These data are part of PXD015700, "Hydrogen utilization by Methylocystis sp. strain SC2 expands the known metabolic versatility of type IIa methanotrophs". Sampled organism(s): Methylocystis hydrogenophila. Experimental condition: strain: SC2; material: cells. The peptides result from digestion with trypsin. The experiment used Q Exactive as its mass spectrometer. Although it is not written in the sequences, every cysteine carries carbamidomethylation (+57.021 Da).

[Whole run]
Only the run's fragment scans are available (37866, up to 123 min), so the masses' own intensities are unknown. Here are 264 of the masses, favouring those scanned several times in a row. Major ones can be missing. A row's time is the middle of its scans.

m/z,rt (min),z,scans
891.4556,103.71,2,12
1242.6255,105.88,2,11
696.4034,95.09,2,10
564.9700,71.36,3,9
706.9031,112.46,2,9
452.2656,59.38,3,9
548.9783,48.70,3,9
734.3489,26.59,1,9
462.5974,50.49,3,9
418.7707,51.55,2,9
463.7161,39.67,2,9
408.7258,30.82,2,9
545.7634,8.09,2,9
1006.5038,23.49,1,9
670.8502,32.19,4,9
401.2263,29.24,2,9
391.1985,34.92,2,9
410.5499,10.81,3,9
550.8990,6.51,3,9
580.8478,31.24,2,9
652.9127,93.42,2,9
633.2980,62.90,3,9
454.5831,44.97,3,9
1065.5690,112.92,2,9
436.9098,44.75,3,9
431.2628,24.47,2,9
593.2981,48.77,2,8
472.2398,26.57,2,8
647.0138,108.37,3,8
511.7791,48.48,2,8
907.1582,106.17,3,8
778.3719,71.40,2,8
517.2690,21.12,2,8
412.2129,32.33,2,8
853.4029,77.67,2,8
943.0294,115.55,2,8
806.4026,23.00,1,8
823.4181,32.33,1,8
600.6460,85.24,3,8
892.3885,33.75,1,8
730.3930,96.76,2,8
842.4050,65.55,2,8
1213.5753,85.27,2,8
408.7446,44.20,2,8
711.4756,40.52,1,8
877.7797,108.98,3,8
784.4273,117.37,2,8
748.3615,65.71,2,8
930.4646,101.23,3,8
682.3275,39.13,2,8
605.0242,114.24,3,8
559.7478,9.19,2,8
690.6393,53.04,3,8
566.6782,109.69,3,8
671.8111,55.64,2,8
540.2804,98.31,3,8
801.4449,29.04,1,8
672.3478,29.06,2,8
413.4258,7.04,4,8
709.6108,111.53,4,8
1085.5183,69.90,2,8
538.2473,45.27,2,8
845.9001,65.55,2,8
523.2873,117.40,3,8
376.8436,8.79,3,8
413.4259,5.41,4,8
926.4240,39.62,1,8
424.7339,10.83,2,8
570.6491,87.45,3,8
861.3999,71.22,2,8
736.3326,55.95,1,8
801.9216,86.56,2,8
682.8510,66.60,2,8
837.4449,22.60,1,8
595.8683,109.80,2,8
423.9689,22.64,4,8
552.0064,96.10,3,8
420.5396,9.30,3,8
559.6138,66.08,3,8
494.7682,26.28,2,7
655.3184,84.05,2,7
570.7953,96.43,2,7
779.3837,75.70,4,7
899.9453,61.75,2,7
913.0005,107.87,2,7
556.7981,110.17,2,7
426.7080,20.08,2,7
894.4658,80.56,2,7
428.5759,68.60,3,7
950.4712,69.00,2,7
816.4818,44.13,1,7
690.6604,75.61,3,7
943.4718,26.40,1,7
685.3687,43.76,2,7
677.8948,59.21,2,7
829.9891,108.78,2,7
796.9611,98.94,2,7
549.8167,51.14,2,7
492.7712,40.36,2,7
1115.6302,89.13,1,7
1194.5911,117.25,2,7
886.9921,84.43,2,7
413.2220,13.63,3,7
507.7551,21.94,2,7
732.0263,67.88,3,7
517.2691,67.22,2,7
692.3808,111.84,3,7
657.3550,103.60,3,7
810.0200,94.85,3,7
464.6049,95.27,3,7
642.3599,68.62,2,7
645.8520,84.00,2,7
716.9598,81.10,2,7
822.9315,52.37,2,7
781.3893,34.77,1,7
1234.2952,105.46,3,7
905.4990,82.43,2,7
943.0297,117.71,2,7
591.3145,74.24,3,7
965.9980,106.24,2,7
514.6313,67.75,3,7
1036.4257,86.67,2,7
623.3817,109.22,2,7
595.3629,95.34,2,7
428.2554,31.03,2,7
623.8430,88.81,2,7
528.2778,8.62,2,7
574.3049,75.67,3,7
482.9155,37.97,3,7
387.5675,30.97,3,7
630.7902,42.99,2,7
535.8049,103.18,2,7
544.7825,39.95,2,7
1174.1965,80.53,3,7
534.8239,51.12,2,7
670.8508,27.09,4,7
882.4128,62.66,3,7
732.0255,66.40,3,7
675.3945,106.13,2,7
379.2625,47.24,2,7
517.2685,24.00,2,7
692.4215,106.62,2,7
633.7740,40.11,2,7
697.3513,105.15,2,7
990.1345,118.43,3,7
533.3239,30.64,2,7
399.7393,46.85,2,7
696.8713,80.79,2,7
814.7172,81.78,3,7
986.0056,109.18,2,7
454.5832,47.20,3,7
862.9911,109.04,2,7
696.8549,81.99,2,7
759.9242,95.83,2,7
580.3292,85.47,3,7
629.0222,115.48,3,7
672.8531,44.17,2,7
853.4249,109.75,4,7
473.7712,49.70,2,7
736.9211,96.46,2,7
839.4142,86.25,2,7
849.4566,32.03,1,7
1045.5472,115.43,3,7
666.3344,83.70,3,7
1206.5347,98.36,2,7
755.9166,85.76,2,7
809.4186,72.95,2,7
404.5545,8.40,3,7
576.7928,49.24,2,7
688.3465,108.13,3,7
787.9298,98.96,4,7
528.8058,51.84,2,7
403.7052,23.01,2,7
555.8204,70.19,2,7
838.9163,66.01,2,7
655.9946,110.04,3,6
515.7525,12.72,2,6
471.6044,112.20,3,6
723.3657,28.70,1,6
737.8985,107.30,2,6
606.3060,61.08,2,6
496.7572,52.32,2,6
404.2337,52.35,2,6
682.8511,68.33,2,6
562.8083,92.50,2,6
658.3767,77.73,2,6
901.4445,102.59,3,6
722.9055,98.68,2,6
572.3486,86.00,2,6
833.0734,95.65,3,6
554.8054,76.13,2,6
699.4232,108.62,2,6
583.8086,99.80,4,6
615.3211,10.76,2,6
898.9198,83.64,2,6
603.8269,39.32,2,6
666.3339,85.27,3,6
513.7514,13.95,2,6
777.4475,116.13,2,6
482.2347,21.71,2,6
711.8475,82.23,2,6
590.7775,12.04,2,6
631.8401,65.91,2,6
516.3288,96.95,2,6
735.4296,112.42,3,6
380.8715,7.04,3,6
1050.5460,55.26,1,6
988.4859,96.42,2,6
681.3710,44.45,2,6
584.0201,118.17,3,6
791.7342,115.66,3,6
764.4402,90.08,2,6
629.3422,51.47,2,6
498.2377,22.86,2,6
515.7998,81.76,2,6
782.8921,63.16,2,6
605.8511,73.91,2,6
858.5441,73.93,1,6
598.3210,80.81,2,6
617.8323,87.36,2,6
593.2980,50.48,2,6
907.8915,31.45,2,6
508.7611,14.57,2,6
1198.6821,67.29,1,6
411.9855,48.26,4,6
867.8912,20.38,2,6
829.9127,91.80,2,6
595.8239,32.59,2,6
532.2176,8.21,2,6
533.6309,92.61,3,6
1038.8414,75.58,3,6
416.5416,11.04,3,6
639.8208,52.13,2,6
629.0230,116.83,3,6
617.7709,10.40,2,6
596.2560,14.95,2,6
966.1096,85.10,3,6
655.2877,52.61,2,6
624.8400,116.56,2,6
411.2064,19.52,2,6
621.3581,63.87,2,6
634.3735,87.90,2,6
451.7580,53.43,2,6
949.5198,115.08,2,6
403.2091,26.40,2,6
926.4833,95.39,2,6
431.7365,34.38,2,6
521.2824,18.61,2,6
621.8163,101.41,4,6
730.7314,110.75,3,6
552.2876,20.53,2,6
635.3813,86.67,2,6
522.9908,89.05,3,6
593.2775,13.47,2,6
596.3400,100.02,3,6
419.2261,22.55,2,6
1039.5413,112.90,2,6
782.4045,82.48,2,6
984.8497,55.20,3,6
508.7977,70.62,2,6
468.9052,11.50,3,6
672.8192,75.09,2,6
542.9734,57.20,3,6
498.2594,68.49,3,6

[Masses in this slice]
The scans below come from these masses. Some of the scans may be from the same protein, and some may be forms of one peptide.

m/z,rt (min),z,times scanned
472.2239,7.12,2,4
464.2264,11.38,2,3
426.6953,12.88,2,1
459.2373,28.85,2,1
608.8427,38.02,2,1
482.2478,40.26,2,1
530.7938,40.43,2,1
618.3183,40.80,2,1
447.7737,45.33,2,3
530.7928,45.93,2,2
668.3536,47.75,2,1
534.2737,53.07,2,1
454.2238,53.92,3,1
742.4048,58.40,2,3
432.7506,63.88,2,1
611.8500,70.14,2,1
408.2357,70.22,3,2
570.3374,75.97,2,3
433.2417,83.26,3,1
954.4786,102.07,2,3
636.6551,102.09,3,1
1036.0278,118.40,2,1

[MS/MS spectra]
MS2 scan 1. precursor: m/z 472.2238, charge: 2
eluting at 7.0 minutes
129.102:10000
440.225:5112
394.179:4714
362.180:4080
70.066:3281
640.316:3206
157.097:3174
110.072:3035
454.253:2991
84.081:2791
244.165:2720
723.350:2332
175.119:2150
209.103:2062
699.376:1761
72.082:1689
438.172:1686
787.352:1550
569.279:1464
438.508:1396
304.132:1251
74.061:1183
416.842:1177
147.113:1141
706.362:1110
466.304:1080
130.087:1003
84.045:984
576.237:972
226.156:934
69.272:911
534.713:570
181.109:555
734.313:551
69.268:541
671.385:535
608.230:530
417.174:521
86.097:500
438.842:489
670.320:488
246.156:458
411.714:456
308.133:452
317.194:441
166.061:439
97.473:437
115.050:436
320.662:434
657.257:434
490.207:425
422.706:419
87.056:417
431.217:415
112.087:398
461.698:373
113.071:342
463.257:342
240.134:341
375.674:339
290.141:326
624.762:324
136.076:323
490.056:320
Matched peaks:
72.082 → immonium V
110.072 → immonium H
112.087 → immonium R-NH3
129.102 → a2
157.097 → b2
175.119 → y1
181.109 → internal HA-CO
209.103 → internal HA
240.134 → b3-CH4SO
246.156 → y2
304.132 → b3
317.194 → y3
320.662 → y6++
362.180 → y7-CH4SO++
394.179 → y7++
440.225 → prec-CH4SO++
454.253 → y4
569.279 → y5
640.316 → y6
723.350 → y7-CH4SO
787.352 → y7
Rank 1: GVM[Oxidation]ADHAAR
Confidence: firm

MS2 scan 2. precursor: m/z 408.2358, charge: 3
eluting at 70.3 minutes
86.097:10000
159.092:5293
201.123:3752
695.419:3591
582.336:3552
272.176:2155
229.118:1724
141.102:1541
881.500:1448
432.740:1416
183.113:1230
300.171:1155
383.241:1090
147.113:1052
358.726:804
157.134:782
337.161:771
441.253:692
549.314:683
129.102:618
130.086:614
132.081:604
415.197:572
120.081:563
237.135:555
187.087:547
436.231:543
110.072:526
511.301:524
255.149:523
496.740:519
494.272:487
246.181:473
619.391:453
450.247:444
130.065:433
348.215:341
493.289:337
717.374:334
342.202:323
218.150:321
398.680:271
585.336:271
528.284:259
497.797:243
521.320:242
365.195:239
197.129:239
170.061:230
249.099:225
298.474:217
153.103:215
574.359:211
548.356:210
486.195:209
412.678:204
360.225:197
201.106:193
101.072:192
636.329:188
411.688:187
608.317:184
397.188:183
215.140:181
Matched peaks:
86.097 → immonium L/I
101.072 → immonium Q
110.072 → immonium H
129.102 → y1-H2O
130.086 → y1-NH3
147.113 → y1
159.092 → immonium W
201.123 → a2
229.118 → b2
237.135 → internal HV
246.181 → y2
272.176 → internal LW-CO
300.171 → internal LW
337.161 → internal AQH
342.202 → b3
348.215 → y6++
365.195 → internal QHV
383.241 → y3
415.197 → internal DLW
432.740 → y7-NH3++
436.231 → internal AQHV
441.253 → y7++
450.247 → internal LAQH
493.289 → y4-H2O
494.272 → y4-NH3
497.797 → y8++
511.301 → y4
528.284 → b4
582.336 → y5
695.419 → y6
881.500 → y7
Rank 1: LDLWLAQHVK
Confidence: firm

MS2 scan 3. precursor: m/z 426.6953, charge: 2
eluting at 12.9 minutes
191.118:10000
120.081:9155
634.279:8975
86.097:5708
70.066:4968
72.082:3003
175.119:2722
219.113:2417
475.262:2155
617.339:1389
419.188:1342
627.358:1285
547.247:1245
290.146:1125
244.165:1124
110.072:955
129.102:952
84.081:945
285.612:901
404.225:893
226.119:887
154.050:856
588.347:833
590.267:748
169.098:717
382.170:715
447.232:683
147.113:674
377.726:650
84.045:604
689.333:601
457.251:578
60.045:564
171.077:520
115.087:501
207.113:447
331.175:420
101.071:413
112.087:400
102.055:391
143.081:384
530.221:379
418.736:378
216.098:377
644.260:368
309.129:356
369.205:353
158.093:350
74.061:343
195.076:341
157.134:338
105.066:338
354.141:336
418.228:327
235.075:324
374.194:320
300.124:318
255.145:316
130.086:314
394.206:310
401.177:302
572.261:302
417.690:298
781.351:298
Matched peaks:
60.045 → immonium S
84.045 → immonium E-H2O
101.071 → immonium Q
102.055 → immonium E
112.087 → immonium R-NH3
120.081 → immonium F
158.093 → y1-NH3
175.119 → y1
191.118 → a2
216.098 → internal SQ
219.113 → b2
290.146 → y2
309.129 → y5-NH3++
382.170 → y6-H2O++
401.177 → y3-H2O
417.690 → prec-H2O++
419.188 → y3
530.221 → y4-NH3
547.247 → y4
634.279 → y5
781.351 → y6
Rank 1: AFSQEDR
Confidence: firm
Further peaks fit a co-eluting peptide: VHHSEVIATQR [z=3] - b3 374.194, y3 404.225, y4 475.262, y5 588.347, b5 590.267, b6 689.333

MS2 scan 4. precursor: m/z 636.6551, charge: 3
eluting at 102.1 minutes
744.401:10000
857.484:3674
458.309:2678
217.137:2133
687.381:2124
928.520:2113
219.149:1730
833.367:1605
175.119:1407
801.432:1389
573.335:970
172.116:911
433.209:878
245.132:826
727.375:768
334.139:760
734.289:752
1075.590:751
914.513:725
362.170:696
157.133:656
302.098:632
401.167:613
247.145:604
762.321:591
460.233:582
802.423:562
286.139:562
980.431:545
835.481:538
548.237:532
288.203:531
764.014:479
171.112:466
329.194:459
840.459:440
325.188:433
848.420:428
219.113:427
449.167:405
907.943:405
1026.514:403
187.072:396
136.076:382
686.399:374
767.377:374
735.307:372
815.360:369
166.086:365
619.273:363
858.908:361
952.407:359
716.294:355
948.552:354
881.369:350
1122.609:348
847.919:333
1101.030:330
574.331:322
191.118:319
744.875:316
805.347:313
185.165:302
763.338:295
Matched peaks:
171.112 → internal AV
175.119 → y1
187.072 → internal DA
191.118 → internal AF-CO
219.113 → internal AF
219.149 → a2
247.145 → b2
286.139 → internal DAV
288.203 → y2
302.098 → internal DDA
334.139 → internal FDA
362.170 → b3
401.167 → internal DAVD
433.209 → b4
449.167 → internal DDAF
458.309 → y4
573.335 → y5
687.381 → y6
727.375 → y7-NH3
744.401 → y7
815.360 → b8-H2O
833.367 → b8
840.459 → y8-NH3
857.484 → y8
928.520 → y9
980.431 → b9
1075.590 → y10
Rank 1: VFDAVDDAFALGNDGLIR
Confidence: firm

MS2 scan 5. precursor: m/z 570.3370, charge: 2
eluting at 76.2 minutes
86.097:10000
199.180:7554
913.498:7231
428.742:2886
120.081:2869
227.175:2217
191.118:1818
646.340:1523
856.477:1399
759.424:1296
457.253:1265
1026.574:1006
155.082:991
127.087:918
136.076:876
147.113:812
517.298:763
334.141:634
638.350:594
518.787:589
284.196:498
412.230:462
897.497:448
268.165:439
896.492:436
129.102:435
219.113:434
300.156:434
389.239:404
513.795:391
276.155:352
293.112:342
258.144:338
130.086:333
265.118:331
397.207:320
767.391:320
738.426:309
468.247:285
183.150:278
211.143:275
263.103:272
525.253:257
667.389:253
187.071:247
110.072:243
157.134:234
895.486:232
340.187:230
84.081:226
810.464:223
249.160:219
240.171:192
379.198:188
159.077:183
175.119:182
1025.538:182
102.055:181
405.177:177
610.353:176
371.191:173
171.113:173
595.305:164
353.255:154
Matched peaks:
84.081 → immonium K-NH3
86.097 → immonium L/I
102.055 → immonium E
127.087 → internal GP-CO
129.102 → y1-H2O
130.086 → y1-NH3
147.113 → y1
155.082 → internal GP
171.113 → internal LG
183.150 → internal PL-CO
199.180 → a2
211.143 → internal PL
227.175 → b2
258.144 → y2-H2O
268.165 → internal LGP
276.155 → y2
284.196 → b3
340.187 → internal PLE
371.191 → internal LEQ
389.239 → y3
397.207 → internal GPLE
428.742 → y7++
457.253 → y8++
468.247 → internal PLEQ
513.795 → y9++
517.298 → y4
646.340 → y5
759.424 → y6
856.477 → y7
895.486 → y8-H2O
913.498 → y8
1026.574 → y9
Rank 1: LLGPLEQLEK
Confidence: firm
Further peaks fit a co-eluting peptide: AFDAIYESAAAAIHQK [z=3] - b2 219.113, b3 334.141, b4 405.177, y3 412.230, y6 667.389, y7 738.426, y9 896.492, y10 1025.538

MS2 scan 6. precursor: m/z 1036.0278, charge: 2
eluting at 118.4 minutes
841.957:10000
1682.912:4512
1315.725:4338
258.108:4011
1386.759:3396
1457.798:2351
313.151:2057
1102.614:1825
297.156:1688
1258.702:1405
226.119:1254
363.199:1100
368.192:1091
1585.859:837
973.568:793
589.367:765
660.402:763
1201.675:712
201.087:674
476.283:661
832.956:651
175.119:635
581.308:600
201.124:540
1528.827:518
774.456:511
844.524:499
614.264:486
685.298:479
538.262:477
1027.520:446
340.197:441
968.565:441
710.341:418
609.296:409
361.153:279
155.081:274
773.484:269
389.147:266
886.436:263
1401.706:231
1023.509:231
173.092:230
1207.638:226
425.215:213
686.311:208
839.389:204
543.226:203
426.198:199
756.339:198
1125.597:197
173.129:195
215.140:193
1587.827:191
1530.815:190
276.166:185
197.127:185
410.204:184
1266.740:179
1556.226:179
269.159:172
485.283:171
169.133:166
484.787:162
Matched peaks:
155.081 → internal PG
173.092 → a2
173.129 → internal LS-CO
175.119 → y1
201.087 → b2
201.124 → internal LS
226.119 → internal PGA
258.108 → b3
276.166 → y2
297.156 → internal PGAA
361.153 → a4
363.199 → y3
368.192 → internal PGAAA
389.147 → b4
425.215 → internal PGAAAG
476.283 → y4
543.226 → b6
589.367 → y5
614.264 → b7
660.402 → y6
685.298 → b8
756.339 → b9
773.484 → y7
832.956 → y18-H2O++
841.957 → y18++
844.524 → y8
973.568 → y9
1027.520 → prec-NH3++
1102.614 → y10
1201.675 → y11
1258.702 → y12
1315.725 → y13
1386.759 → y14
1457.798 → y15
1528.827 → y16
1585.859 → y17
1682.912 → y18
Rank 1: AEGMPGAAAGGVEEALALLSTR
Confidence: firm

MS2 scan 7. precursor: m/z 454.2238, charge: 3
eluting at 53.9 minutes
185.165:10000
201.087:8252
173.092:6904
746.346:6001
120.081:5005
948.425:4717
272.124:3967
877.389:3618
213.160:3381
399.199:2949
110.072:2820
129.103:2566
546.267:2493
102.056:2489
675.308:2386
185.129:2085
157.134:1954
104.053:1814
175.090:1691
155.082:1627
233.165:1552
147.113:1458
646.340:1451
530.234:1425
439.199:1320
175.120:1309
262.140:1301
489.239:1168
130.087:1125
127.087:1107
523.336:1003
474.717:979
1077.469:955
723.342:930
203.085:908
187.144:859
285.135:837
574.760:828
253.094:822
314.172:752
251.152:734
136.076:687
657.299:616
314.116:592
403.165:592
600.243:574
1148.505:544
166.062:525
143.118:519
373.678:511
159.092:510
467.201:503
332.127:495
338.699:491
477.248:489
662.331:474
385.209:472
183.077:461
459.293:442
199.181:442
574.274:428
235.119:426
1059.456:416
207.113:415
Matched peaks:
102.056 → immonium E
104.053 → immonium M
110.072 → immonium H
120.081 → immonium F
129.103 → y1-H2O
130.087 → y1-NH3
147.113 → y1
157.134 → internal LA-CO
173.092 → internal AE-CO
175.090 → internal AM-CO
183.077 → internal AE-H2O
185.129 → internal LA
185.165 → a2
201.087 → internal AE
203.085 → internal AM
213.160 → b2
253.094 → internal HD
262.140 → y2
272.124 → internal AEA
285.135 → internal FH
314.116 → internal EAM-H2O
314.172 → internal LAE
332.127 → internal EAM
373.678 → y6++
385.209 → internal LAEA
399.199 → y3
403.165 → internal AEAM
439.199 → y7++
474.717 → y8++
530.234 → y9-H2O++
546.267 → y4
574.760 → y10++
657.299 → y5-H2O
675.308 → y5
746.346 → y6
877.389 → y7
948.425 → y8
1059.456 → y9-H2O
1077.469 → y9
1148.505 → y10
Rank 1: VLAEAMAEFHDK
Confidence: firm

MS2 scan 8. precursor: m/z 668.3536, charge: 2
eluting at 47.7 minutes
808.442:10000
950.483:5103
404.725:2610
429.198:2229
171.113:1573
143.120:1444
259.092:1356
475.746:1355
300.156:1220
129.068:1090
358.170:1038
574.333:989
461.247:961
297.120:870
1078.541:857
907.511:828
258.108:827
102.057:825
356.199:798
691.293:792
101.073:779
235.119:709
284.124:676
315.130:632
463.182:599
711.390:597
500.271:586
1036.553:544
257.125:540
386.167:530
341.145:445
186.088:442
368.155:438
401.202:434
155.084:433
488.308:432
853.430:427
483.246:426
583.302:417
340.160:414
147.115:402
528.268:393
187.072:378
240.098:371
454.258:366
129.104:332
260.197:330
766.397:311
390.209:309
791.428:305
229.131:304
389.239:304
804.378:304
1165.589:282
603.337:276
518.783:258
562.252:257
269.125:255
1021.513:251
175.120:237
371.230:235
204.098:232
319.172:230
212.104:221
Matched peaks:
143.120 → a2
171.113 → b2
175.120 → y1
235.119 → internal PH
259.092 → internal EE
300.156 → b3
319.172 → y3
356.199 → y7++
390.209 → y4
401.202 → a4
404.725 → y8++
429.198 → b4
454.258 → y9++
461.247 → y5
500.271 → b10-H2O++
518.783 → y10++
528.268 → b5
574.333 → y6
583.302 → y11++
711.390 → y7
808.442 → y8
907.511 → y9
1036.553 → y10
1165.589 → y11
Rank 1: GLEEVPHLAASGR
Confidence: firm

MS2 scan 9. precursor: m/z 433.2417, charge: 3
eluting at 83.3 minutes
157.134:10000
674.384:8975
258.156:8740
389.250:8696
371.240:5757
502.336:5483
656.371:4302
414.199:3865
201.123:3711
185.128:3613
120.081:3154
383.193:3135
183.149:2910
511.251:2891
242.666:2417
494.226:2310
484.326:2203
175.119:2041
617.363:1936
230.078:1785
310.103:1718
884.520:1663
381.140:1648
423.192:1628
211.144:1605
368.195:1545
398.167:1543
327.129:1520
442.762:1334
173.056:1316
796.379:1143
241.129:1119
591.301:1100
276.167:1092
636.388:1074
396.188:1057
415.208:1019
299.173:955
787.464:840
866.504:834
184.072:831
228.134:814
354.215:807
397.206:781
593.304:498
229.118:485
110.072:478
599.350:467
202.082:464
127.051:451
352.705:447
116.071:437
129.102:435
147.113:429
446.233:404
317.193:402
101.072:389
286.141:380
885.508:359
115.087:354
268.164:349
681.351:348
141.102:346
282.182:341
Matched peaks:
157.134 → a2
173.056 → internal GD
175.119 → y1
183.149 → internal PL-CO
185.128 → b2
201.123 → internal DL-CO
202.082 → internal ND-CO
211.144 → internal PL
228.134 → internal IN
229.118 → internal DL
230.078 → internal ND
242.666 → y4-H2O++
258.156 → y2-H2O
268.164 → internal PLG
276.167 → y2
286.141 → internal LGD
299.173 → b3
327.129 → internal NDP
371.240 → y3-H2O
383.193 → internal DPLG
389.250 → y3
396.188 → b4-H2O
414.199 → b4
442.762 → y8++
484.326 → y4-H2O
494.226 → b5-NH3
502.336 → y4
511.251 → b5
599.350 → y5-H2O
617.363 → y5
656.371 → y6-H2O
674.384 → y6
681.351 → b7
787.464 → y7
796.379 → b8
866.504 → y8-H2O
884.520 → y8
Rank 1: AINDPLGDLLTR
Confidence: firm

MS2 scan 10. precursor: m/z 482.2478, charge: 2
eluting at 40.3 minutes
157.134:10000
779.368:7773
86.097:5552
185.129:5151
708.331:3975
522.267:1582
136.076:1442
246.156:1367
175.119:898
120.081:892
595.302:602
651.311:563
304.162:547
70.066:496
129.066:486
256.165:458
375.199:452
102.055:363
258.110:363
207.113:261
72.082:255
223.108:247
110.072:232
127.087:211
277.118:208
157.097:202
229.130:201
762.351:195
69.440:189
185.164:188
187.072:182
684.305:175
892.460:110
Matched peaks:
86.097 → immonium L/I
102.055 → immonium E
120.081 → immonium F
129.066 → internal AG
157.134 → a2
175.119 → y1
185.129 → b2
187.072 → internal GE
229.130 → y2-NH3
246.156 → y2
256.165 → b3
258.110 → internal AGE
277.118 → internal EF
375.199 → y3
522.267 → y4
651.311 → y5
708.331 → y6
779.368 → y7
892.460 → y8
Rank 1: ALAGEFEAR
Confidence: firm

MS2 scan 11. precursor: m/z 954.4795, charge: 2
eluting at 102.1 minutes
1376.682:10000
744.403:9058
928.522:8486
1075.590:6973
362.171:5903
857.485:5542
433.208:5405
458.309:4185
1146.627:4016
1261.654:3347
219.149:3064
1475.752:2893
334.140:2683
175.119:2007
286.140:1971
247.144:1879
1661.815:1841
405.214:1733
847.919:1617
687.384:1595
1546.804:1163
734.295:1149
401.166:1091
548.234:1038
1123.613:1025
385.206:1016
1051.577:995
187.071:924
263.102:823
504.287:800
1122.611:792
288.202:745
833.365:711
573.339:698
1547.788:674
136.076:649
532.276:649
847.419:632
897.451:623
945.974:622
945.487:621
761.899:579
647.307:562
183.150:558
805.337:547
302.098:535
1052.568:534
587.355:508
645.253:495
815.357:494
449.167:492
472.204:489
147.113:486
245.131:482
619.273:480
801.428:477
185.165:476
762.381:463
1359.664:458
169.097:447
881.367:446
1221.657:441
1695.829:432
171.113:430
Same neutral mass as scan 4, at another charge and at about the same time. Recurring here: scan 4's y2, y4, y5, y6, y7, y8, y9 and y10.
Matched peaks:
171.113 → internal AV
175.119 → y1
187.071 → internal DA
219.149 → a2
247.144 → b2
263.102 → internal FD
286.140 → internal DAV
288.202 → y2
302.098 → internal DDA
334.140 → internal FDA
362.171 → b3
401.166 → internal DAVD
405.214 → a4
433.208 → b4
449.167 → internal DDAF
458.309 → y4
532.276 → b5
573.339 → y5
647.307 → b6
687.384 → y6
744.403 → y7
815.357 → b8-H2O
833.365 → b8
857.485 → y8
928.522 → y9
945.974 → prec-NH3++
1075.590 → y10
1146.627 → y11
1261.654 → y12
1359.664 → y13-NH3
1376.682 → y13
1475.752 → y14
1661.815 → y16
Rank 1: VFDAVDDAFALGNDGLIR
Confidence: firm

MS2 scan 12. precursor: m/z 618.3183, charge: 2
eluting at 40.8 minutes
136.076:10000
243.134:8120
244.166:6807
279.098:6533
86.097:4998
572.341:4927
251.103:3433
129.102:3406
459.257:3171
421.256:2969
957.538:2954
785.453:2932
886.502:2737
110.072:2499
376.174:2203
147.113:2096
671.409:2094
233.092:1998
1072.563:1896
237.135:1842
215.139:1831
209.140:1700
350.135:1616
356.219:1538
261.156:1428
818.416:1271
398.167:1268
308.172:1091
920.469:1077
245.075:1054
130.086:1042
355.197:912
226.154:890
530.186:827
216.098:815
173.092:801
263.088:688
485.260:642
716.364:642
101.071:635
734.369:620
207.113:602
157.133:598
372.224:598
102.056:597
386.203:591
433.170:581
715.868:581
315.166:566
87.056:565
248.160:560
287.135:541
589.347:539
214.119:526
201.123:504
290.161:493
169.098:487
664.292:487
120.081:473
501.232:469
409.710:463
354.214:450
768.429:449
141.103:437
Matched peaks:
86.097 → immonium L/I
87.056 → immonium N
101.071 → immonium Q
129.102 → y1-H2O
130.086 → y1-NH3
136.076 → immonium Y
147.113 → y1
173.092 → internal AT
201.123 → internal IS
214.119 → internal NV
216.098 → internal TN
226.154 → y2-H2O
244.166 → y2
251.103 → a2
279.098 → b2
287.135 → internal ATN
315.166 → internal TNV
350.135 → b3
354.214 → y3-H2O
355.197 → y3-NH3
372.224 → y3
386.203 → internal ATNV
433.170 → b4-H2O
459.257 → y4
572.341 → y5
664.292 → b6
671.409 → y6
768.429 → y7-NH3
785.453 → y7
886.502 → y8
957.538 → y9
1072.563 → y10
Rank 1: YDATNVISQPK
Confidence: firm

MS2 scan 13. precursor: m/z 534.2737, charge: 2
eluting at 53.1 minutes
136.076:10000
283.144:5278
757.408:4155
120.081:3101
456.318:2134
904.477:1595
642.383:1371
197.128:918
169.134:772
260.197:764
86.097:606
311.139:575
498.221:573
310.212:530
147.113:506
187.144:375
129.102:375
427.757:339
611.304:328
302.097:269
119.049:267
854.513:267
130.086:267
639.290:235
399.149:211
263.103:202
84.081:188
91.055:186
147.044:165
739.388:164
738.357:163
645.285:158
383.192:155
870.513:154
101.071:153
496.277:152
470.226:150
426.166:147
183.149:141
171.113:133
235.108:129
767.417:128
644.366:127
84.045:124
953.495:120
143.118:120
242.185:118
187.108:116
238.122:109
Matched peaks:
84.045 → immonium E-H2O
84.081 → immonium K-NH3
86.097 → immonium L/I
120.081 → immonium F
129.102 → y1-H2O
130.086 → y1-NH3
136.076 → immonium Y
147.113 → y1
169.134 → internal PV-CO
197.128 → internal PV
235.108 → internal FD-CO
242.185 → y2-H2O
260.197 → y2
263.103 → internal FD
283.144 → a2
302.097 → internal DGE
310.212 → internal PVI
311.139 → b2
383.192 → internal GEPV
399.149 → internal DGEP
426.166 → b3
456.318 → y4
642.383 → y6
757.408 → y7
904.477 → y8
Rank 1: YFDGEPVIK
Confidence: firm

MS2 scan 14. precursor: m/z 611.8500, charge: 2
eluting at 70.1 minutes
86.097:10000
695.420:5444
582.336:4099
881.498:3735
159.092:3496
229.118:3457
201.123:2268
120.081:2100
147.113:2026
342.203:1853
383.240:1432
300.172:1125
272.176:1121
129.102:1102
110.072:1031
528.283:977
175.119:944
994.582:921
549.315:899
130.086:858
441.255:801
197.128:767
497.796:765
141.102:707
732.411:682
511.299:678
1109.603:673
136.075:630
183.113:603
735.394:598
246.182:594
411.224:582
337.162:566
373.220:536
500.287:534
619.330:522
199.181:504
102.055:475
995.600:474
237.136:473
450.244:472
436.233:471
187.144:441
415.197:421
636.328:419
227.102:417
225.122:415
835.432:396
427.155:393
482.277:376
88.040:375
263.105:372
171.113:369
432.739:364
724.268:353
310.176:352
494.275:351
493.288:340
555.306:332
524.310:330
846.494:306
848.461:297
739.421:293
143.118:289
Same neutral mass as scan 2, at another charge and at about the same time. The peaks in common include that scan's y2, y3, y4, y5, y6, y7, y7++ and y8++.
Matched peaks:
86.097 → immonium L/I
88.040 → immonium D
110.072 → immonium H
129.102 → y1-H2O
130.086 → y1-NH3
147.113 → y1
159.092 → immonium W
201.123 → a2
229.118 → b2
237.136 → internal HV
246.182 → y2
272.176 → internal LW-CO
300.172 → internal LW
337.162 → internal AQH
342.203 → b3
383.240 → y3
415.197 → internal DLW
432.739 → y7-NH3++
436.233 → internal AQHV
441.255 → y7++
450.244 → internal LAQH
493.288 → y4-H2O
494.275 → y4-NH3
497.796 → y8++
500.287 → a4
511.299 → y4
528.283 → b4
555.306 → y9++
582.336 → y5
695.420 → y6
881.498 → y7
994.582 → y8
1109.603 → y9
Rank 1: LDLWLAQHVK
Confidence: firm

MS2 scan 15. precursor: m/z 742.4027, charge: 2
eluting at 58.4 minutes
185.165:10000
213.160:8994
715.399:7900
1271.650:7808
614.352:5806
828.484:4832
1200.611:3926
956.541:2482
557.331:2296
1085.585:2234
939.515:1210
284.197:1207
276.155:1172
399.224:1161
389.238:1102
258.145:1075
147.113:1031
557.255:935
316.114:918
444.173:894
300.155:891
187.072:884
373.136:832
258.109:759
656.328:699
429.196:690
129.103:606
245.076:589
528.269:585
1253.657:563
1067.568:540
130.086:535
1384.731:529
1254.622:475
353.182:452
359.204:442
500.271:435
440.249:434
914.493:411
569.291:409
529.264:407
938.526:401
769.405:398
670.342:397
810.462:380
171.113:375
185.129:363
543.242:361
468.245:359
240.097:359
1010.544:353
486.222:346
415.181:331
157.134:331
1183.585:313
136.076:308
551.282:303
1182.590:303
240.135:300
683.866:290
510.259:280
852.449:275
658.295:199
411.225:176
Matched peaks:
129.103 → y1-H2O
130.086 → y1-NH3
147.113 → y1
157.134 → internal LA-CO
185.129 → internal LA
185.165 → a2
187.072 → internal AD
213.160 → b2
240.097 → internal EQ-H2O
245.076 → internal DE
258.109 → internal EQ
258.145 → y2-H2O
276.155 → y2
284.197 → b3
300.155 → internal LAD
316.114 → internal ADE
373.136 → internal DEQ
389.238 → y3
399.224 → b4
411.225 → internal PALE
429.196 → internal LADE
444.173 → internal ADEQ
486.222 → internal DEQL
500.271 → a5
510.259 → b5-H2O
528.269 → b5
557.331 → y5
614.352 → y6
656.328 → b6
683.866 → y13-H2O++
715.399 → y7
769.405 → b7
828.484 → y8
852.449 → b8-H2O
938.526 → y9-H2O
939.515 → y9-NH3
956.541 → y9
1067.568 → y10-H2O
1085.585 → y10
1182.590 → y11-H2O
1183.585 → y11-NH3
1200.611 → y11
1254.622 → y12-NH3
1271.650 → y12
1384.731 → y13
Rank 1: VLADEQLTGPALEK
Confidence: firm

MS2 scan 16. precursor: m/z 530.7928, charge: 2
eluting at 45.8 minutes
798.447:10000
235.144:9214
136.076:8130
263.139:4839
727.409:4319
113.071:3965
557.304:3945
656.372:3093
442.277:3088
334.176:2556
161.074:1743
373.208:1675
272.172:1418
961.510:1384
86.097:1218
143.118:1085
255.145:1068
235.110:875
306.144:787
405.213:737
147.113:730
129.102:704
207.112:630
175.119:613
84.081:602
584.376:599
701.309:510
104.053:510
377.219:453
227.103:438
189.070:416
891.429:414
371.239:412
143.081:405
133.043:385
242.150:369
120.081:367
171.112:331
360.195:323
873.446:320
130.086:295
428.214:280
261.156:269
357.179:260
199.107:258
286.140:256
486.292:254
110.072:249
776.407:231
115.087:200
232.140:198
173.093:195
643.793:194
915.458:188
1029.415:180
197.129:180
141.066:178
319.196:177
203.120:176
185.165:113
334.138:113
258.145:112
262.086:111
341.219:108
Matched peaks:
115.087 → internal AA-CO
136.076 → immonium Y
143.081 → internal AA
143.118 → internal AV-CO
171.112 → internal AV
175.119 → y1
197.129 → internal VP
207.112 → internal YA-CO
235.110 → internal YA
235.144 → a2
242.150 → internal AAV
255.145 → y2-NH3
263.139 → b2
272.172 → y2
286.140 → internal AVD
306.144 → internal YAA
334.176 → b3
357.179 → internal AAVD
371.239 → y3
377.219 → a4
405.213 → b4
442.277 → y4
557.304 → y5
656.372 → y6
727.409 → y7
798.447 → y8
961.510 → y9
Rank 1: VYAAVDAVPR
Confidence: firm

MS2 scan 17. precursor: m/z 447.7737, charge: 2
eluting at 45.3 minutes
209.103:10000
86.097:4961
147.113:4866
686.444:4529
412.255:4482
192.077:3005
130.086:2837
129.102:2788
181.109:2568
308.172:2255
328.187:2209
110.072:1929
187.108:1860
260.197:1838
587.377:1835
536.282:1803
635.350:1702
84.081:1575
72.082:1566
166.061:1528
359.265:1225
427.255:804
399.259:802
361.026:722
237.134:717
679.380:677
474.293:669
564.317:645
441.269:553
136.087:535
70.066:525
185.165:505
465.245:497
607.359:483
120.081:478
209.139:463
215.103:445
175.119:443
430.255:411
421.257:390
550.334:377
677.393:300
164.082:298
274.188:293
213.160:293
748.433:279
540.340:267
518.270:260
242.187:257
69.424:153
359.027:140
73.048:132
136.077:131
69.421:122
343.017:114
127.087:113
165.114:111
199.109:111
Matched peaks:
72.082 → immonium V
84.081 → immonium K-NH3
86.097 → immonium L/I
110.072 → immonium H
129.102 → y1-H2O
130.086 → y1-NH3
147.113 → y1
181.109 → a2
185.165 → internal VL-CO
187.108 → internal DV-CO
209.103 → b2
209.139 → internal HV-CO
213.160 → internal VL
215.103 → internal DV
237.134 → internal HV
242.187 → y2-H2O
260.197 → y2
308.172 → b3
328.187 → internal VLD
359.265 → y3
412.255 → y7++
421.257 → b4
427.255 → internal VLDV
441.269 → internal LDVL
465.245 → internal HVLD
474.293 → y4
518.270 → b5-H2O
536.282 → b5
587.377 → y5
607.359 → a6
635.350 → b6
686.444 → y6
748.433 → b7
Rank 1: AHVLDVLK
Confidence: firm

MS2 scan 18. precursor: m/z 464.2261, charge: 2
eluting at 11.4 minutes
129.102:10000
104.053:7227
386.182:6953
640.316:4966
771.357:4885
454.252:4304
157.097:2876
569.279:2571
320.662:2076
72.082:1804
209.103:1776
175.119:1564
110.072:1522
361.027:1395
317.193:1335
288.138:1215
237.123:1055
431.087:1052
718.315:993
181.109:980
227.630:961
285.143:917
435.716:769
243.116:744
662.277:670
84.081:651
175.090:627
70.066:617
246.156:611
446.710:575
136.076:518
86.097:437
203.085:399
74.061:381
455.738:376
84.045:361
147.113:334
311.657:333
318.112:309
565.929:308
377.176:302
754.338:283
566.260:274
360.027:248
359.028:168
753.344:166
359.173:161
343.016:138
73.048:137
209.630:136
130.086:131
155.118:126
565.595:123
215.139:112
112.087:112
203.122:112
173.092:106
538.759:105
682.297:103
Relative to scan 1, the neutral mass is about 16.00 Da lighter. Shared peaks include scan 1's b2, y1, y2, y3, y4, y5, y6 and y6++. Shifted by that mass, divided by the ion's charge: that scan's b3 to 288.138, y7 to 771.357, y7++ to 386.182.
Matched peaks:
72.082 → immonium V
104.053 → immonium M
110.072 → immonium H
112.087 → immonium R-NH3
129.102 → a2
157.097 → b2
175.090 → internal MA-CO
175.119 → y1
181.109 → internal HA-CO
203.085 → internal MA
209.103 → internal HA
227.630 → y4++
246.156 → y2
285.143 → y5++
288.138 → b3
311.657 → y6-H2O++
317.193 → y3
318.112 → internal MAD
320.662 → y6++
359.173 → b4
386.182 → y7++
435.716 → y8++
454.252 → y4
569.279 → y5
640.316 → y6
682.297 → b7
754.338 → y7-NH3
771.357 → y7
Rank 1: GVMADHAAR
Confidence: firm

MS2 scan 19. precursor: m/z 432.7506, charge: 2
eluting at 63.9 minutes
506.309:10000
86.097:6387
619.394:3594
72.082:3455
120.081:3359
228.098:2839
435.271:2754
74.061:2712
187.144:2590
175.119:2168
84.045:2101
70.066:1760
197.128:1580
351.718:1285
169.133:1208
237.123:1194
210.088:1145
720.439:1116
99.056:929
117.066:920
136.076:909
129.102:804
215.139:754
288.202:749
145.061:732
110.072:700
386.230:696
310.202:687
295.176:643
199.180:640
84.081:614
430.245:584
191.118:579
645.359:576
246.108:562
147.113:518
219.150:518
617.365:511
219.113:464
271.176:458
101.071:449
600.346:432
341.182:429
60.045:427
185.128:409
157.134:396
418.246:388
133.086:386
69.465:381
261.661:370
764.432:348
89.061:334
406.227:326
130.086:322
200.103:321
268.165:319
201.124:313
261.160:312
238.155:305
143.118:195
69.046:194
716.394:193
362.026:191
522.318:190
Matched peaks:
60.045 → immonium S
74.061 → immonium T
86.097 → immonium L/I
117.066 → a2
120.081 → immonium F
145.061 → b2
157.134 → internal IA-CO
175.119 → y1
185.128 → internal IA
187.144 → internal TI-CO
191.118 → internal AF-CO
197.128 → internal TI-H2O
215.139 → internal TI
219.113 → internal AF
228.098 → b3-H2O
246.108 → b3
261.160 → internal FL
271.176 → y2-NH3
288.202 → y2
310.202 → y5++
341.182 → b4-H2O
351.718 → y6-H2O++
418.246 → y3-NH3
435.271 → y3
506.309 → y4
619.394 → y5
720.439 → y6
Rank 1: GSTIAFLR
Confidence: firm

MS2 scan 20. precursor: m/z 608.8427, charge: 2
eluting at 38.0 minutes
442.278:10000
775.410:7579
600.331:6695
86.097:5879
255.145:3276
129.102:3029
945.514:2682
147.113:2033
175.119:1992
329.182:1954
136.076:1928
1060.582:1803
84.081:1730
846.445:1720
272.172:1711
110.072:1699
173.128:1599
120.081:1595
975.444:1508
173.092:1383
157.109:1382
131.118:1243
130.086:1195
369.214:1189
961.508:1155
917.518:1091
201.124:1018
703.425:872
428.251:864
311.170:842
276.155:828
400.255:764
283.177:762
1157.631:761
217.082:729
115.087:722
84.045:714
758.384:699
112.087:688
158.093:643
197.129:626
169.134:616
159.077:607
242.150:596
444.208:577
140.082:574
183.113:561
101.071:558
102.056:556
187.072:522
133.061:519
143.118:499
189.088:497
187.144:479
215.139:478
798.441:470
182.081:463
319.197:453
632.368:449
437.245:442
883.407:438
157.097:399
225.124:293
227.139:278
Compared with scan 16, this peptide measures about 156.10 Da heavier. The peaks in common include scan 16's y1, y2, y4, y8 and y9.
Matched peaks:
112.087 → immonium R-NH3
136.076 → immonium Y
157.109 → y1-H2O
158.093 → y1-NH3
159.077 → internal DA-CO
169.134 → internal VP-CO
175.119 → y1
187.072 → internal DA
197.129 → internal VP
242.150 → internal AAV
255.145 → y2-NH3
272.172 → y2
442.278 → y4
600.331 → prec-NH3++
758.384 → b7-NH3
775.410 → b7
798.441 → y8
846.445 → b8
917.518 → a9
945.514 → b9
961.508 → y9
1060.582 → y10
Rank 1: RVYAAVDAVPR
Confidence: firm

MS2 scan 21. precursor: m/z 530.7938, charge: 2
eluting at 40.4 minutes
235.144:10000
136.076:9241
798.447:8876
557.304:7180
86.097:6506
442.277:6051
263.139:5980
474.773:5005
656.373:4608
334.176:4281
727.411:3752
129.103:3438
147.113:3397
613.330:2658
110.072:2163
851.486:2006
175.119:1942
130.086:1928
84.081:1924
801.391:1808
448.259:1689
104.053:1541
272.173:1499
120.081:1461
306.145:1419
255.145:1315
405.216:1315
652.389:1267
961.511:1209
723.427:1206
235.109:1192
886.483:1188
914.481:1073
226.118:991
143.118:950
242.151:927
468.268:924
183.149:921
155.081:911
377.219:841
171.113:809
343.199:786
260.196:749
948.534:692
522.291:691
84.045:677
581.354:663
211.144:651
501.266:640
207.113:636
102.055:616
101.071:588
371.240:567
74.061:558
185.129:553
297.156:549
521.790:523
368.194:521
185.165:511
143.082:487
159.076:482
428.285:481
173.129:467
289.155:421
The same precursor as scan 16, but 5 min earlier. Shared peaks include that scan's y2, y3, y4, y5, y6, y7, y8 and y9.
Matched peaks:
136.076 → immonium Y
143.082 → internal AA
143.118 → internal AV-CO
171.113 → internal AV
175.119 → y1
207.113 → internal YA-CO
235.109 → internal YA
235.144 → a2
242.151 → internal AAV
255.145 → y2-NH3
263.139 → b2
272.173 → y2
306.145 → internal YAA
334.176 → b3
371.240 → y3
377.219 → a4
405.216 → b4
442.277 → y4
521.790 → prec-H2O++
557.304 → y5
656.373 → y6
727.411 → y7
798.447 → y8
961.511 → y9
Rank 1: VYAAVDAVPR
Confidence: firm
Further peaks fit a co-eluting peptide: LPGAAAIGHVR [z=2] - b2 211.144, y4 468.268, y5 581.354, y6 652.389, y7 723.427, y9 851.486, y10 948.534

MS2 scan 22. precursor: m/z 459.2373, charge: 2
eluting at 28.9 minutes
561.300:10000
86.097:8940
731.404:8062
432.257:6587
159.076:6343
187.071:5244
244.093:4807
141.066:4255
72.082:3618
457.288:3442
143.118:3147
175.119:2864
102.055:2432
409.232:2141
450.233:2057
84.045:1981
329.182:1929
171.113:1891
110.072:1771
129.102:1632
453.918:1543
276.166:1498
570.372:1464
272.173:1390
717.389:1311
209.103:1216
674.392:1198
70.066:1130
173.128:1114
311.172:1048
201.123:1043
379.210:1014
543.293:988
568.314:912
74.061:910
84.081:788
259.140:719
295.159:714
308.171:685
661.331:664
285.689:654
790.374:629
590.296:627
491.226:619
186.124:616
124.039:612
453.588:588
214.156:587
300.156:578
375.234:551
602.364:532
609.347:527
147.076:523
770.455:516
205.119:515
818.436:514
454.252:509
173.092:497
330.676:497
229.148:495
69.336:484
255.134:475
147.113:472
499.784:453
Matched peaks:
72.082 → immonium V
74.061 → immonium T
84.045 → immonium E-H2O
86.097 → immonium L/I
102.055 → immonium E
143.118 → internal GL-CO
159.076 → a2
171.113 → internal GL
173.128 → internal VT-CO
175.119 → y1
187.071 → b2
201.123 → internal VT
244.093 → b3
259.140 → y2-NH3
276.166 → y2
300.156 → internal EGL
329.182 → y6-NH3++
375.234 → y3
432.257 → y4
450.233 → prec-H2O++
543.293 → y5-H2O
561.300 → y5
731.404 → y7
Rank 1: GEGLEGVTR
Confidence: firm

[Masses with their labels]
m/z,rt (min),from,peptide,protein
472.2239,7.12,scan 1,GVM[Oxidation]ADHAAR,rpsH
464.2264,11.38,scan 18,GVMADHAAR,rpsH
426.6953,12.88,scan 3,AFSQEDR,Helicase (A0ABX6EL70)
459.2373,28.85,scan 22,GEGLEGVTR,Helicase (A0ABX6EL70)
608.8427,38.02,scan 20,RVYAAVDAVPR,rpsH
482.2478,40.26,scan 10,ALAGEFEAR,Helicase (A0ABX6EL70)
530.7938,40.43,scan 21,VYAAVDAVPR,rpsH
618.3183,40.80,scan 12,YDATNVISQPK,Bifunctional folylpolyglutamate synthase/dihydrofolate synthase (A0ABX6EJ57)
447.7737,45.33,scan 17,AHVLDVLK,rpsH
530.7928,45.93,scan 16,VYAAVDAVPR,rpsH
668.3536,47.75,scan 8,GLEEVPHLAASGR,Helicase (A0ABX6EL70)
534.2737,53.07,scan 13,YFDGEPVIK,rpsH
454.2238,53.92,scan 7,VLAEAMAEFHDK,Bifunctional folylpolyglutamate synthase/dihydrofolate synthase (A0ABX6EJ57)
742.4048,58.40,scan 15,VLADEQLTGPALEK,Helicase (A0ABX6EL70)
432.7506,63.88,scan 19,GSTIAFLR,Bifunctional folylpolyglutamate synthase/dihydrofolate synthase (A0ABX6EJ57)
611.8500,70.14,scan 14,LDLWLAQHVK,Helicase (A0ABX6EL70)
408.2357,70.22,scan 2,LDLWLAQHVK,Helicase (A0ABX6EL70)
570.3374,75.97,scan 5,LLGPLEQLEK,Helicase (A0ABX6EL70)
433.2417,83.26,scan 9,AINDPLGDLLTR,rpsH
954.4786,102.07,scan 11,VFDAVDDAFALGNDGLIR,Helicase (A0ABX6EL70)
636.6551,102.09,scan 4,VFDAVDDAFALGNDGLIR,Helicase (A0ABX6EL70)
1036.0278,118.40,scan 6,AEGMPGAAAGGVEEALALLSTR,Bifunctional folylpolyglutamate synthase/dihydrofolate synthase (A0ABX6EJ57)

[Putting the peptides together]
- Scans 1, 9, 13, 16, 17, 18, 20 and 21: 6 peptides of Small ribosomal subunit protein uS8 (rpsH, A0A3G8M6X4, Methylocystis rosea). These scans cover residues 2-13, 34-41, 67-75, 86-96 and 111-119 of its 132 residues.
- Scans 2, 3, 4, 5, 8, 10, 11, 14, 15 and 22: 8 peptides of Helicase (F7D13_09115, A0ABX6EL70, Methylocystis rosea). These scans cover residues 546-554, 558-575, 597-610, 615-624, 626-644, 668-674 and 719-731 of its 1055 residues.
- Scans 6, 7, 12 and 19: 4 peptides of Bifunctional folylpolyglutamate synthase/dihydrofolate synthase (F7D13_12625, A0ABX6EJ57, Methylocystis rosea). These scans cover residues 53-60, 149-159, 323-334 and 388-409 of its 438 residues.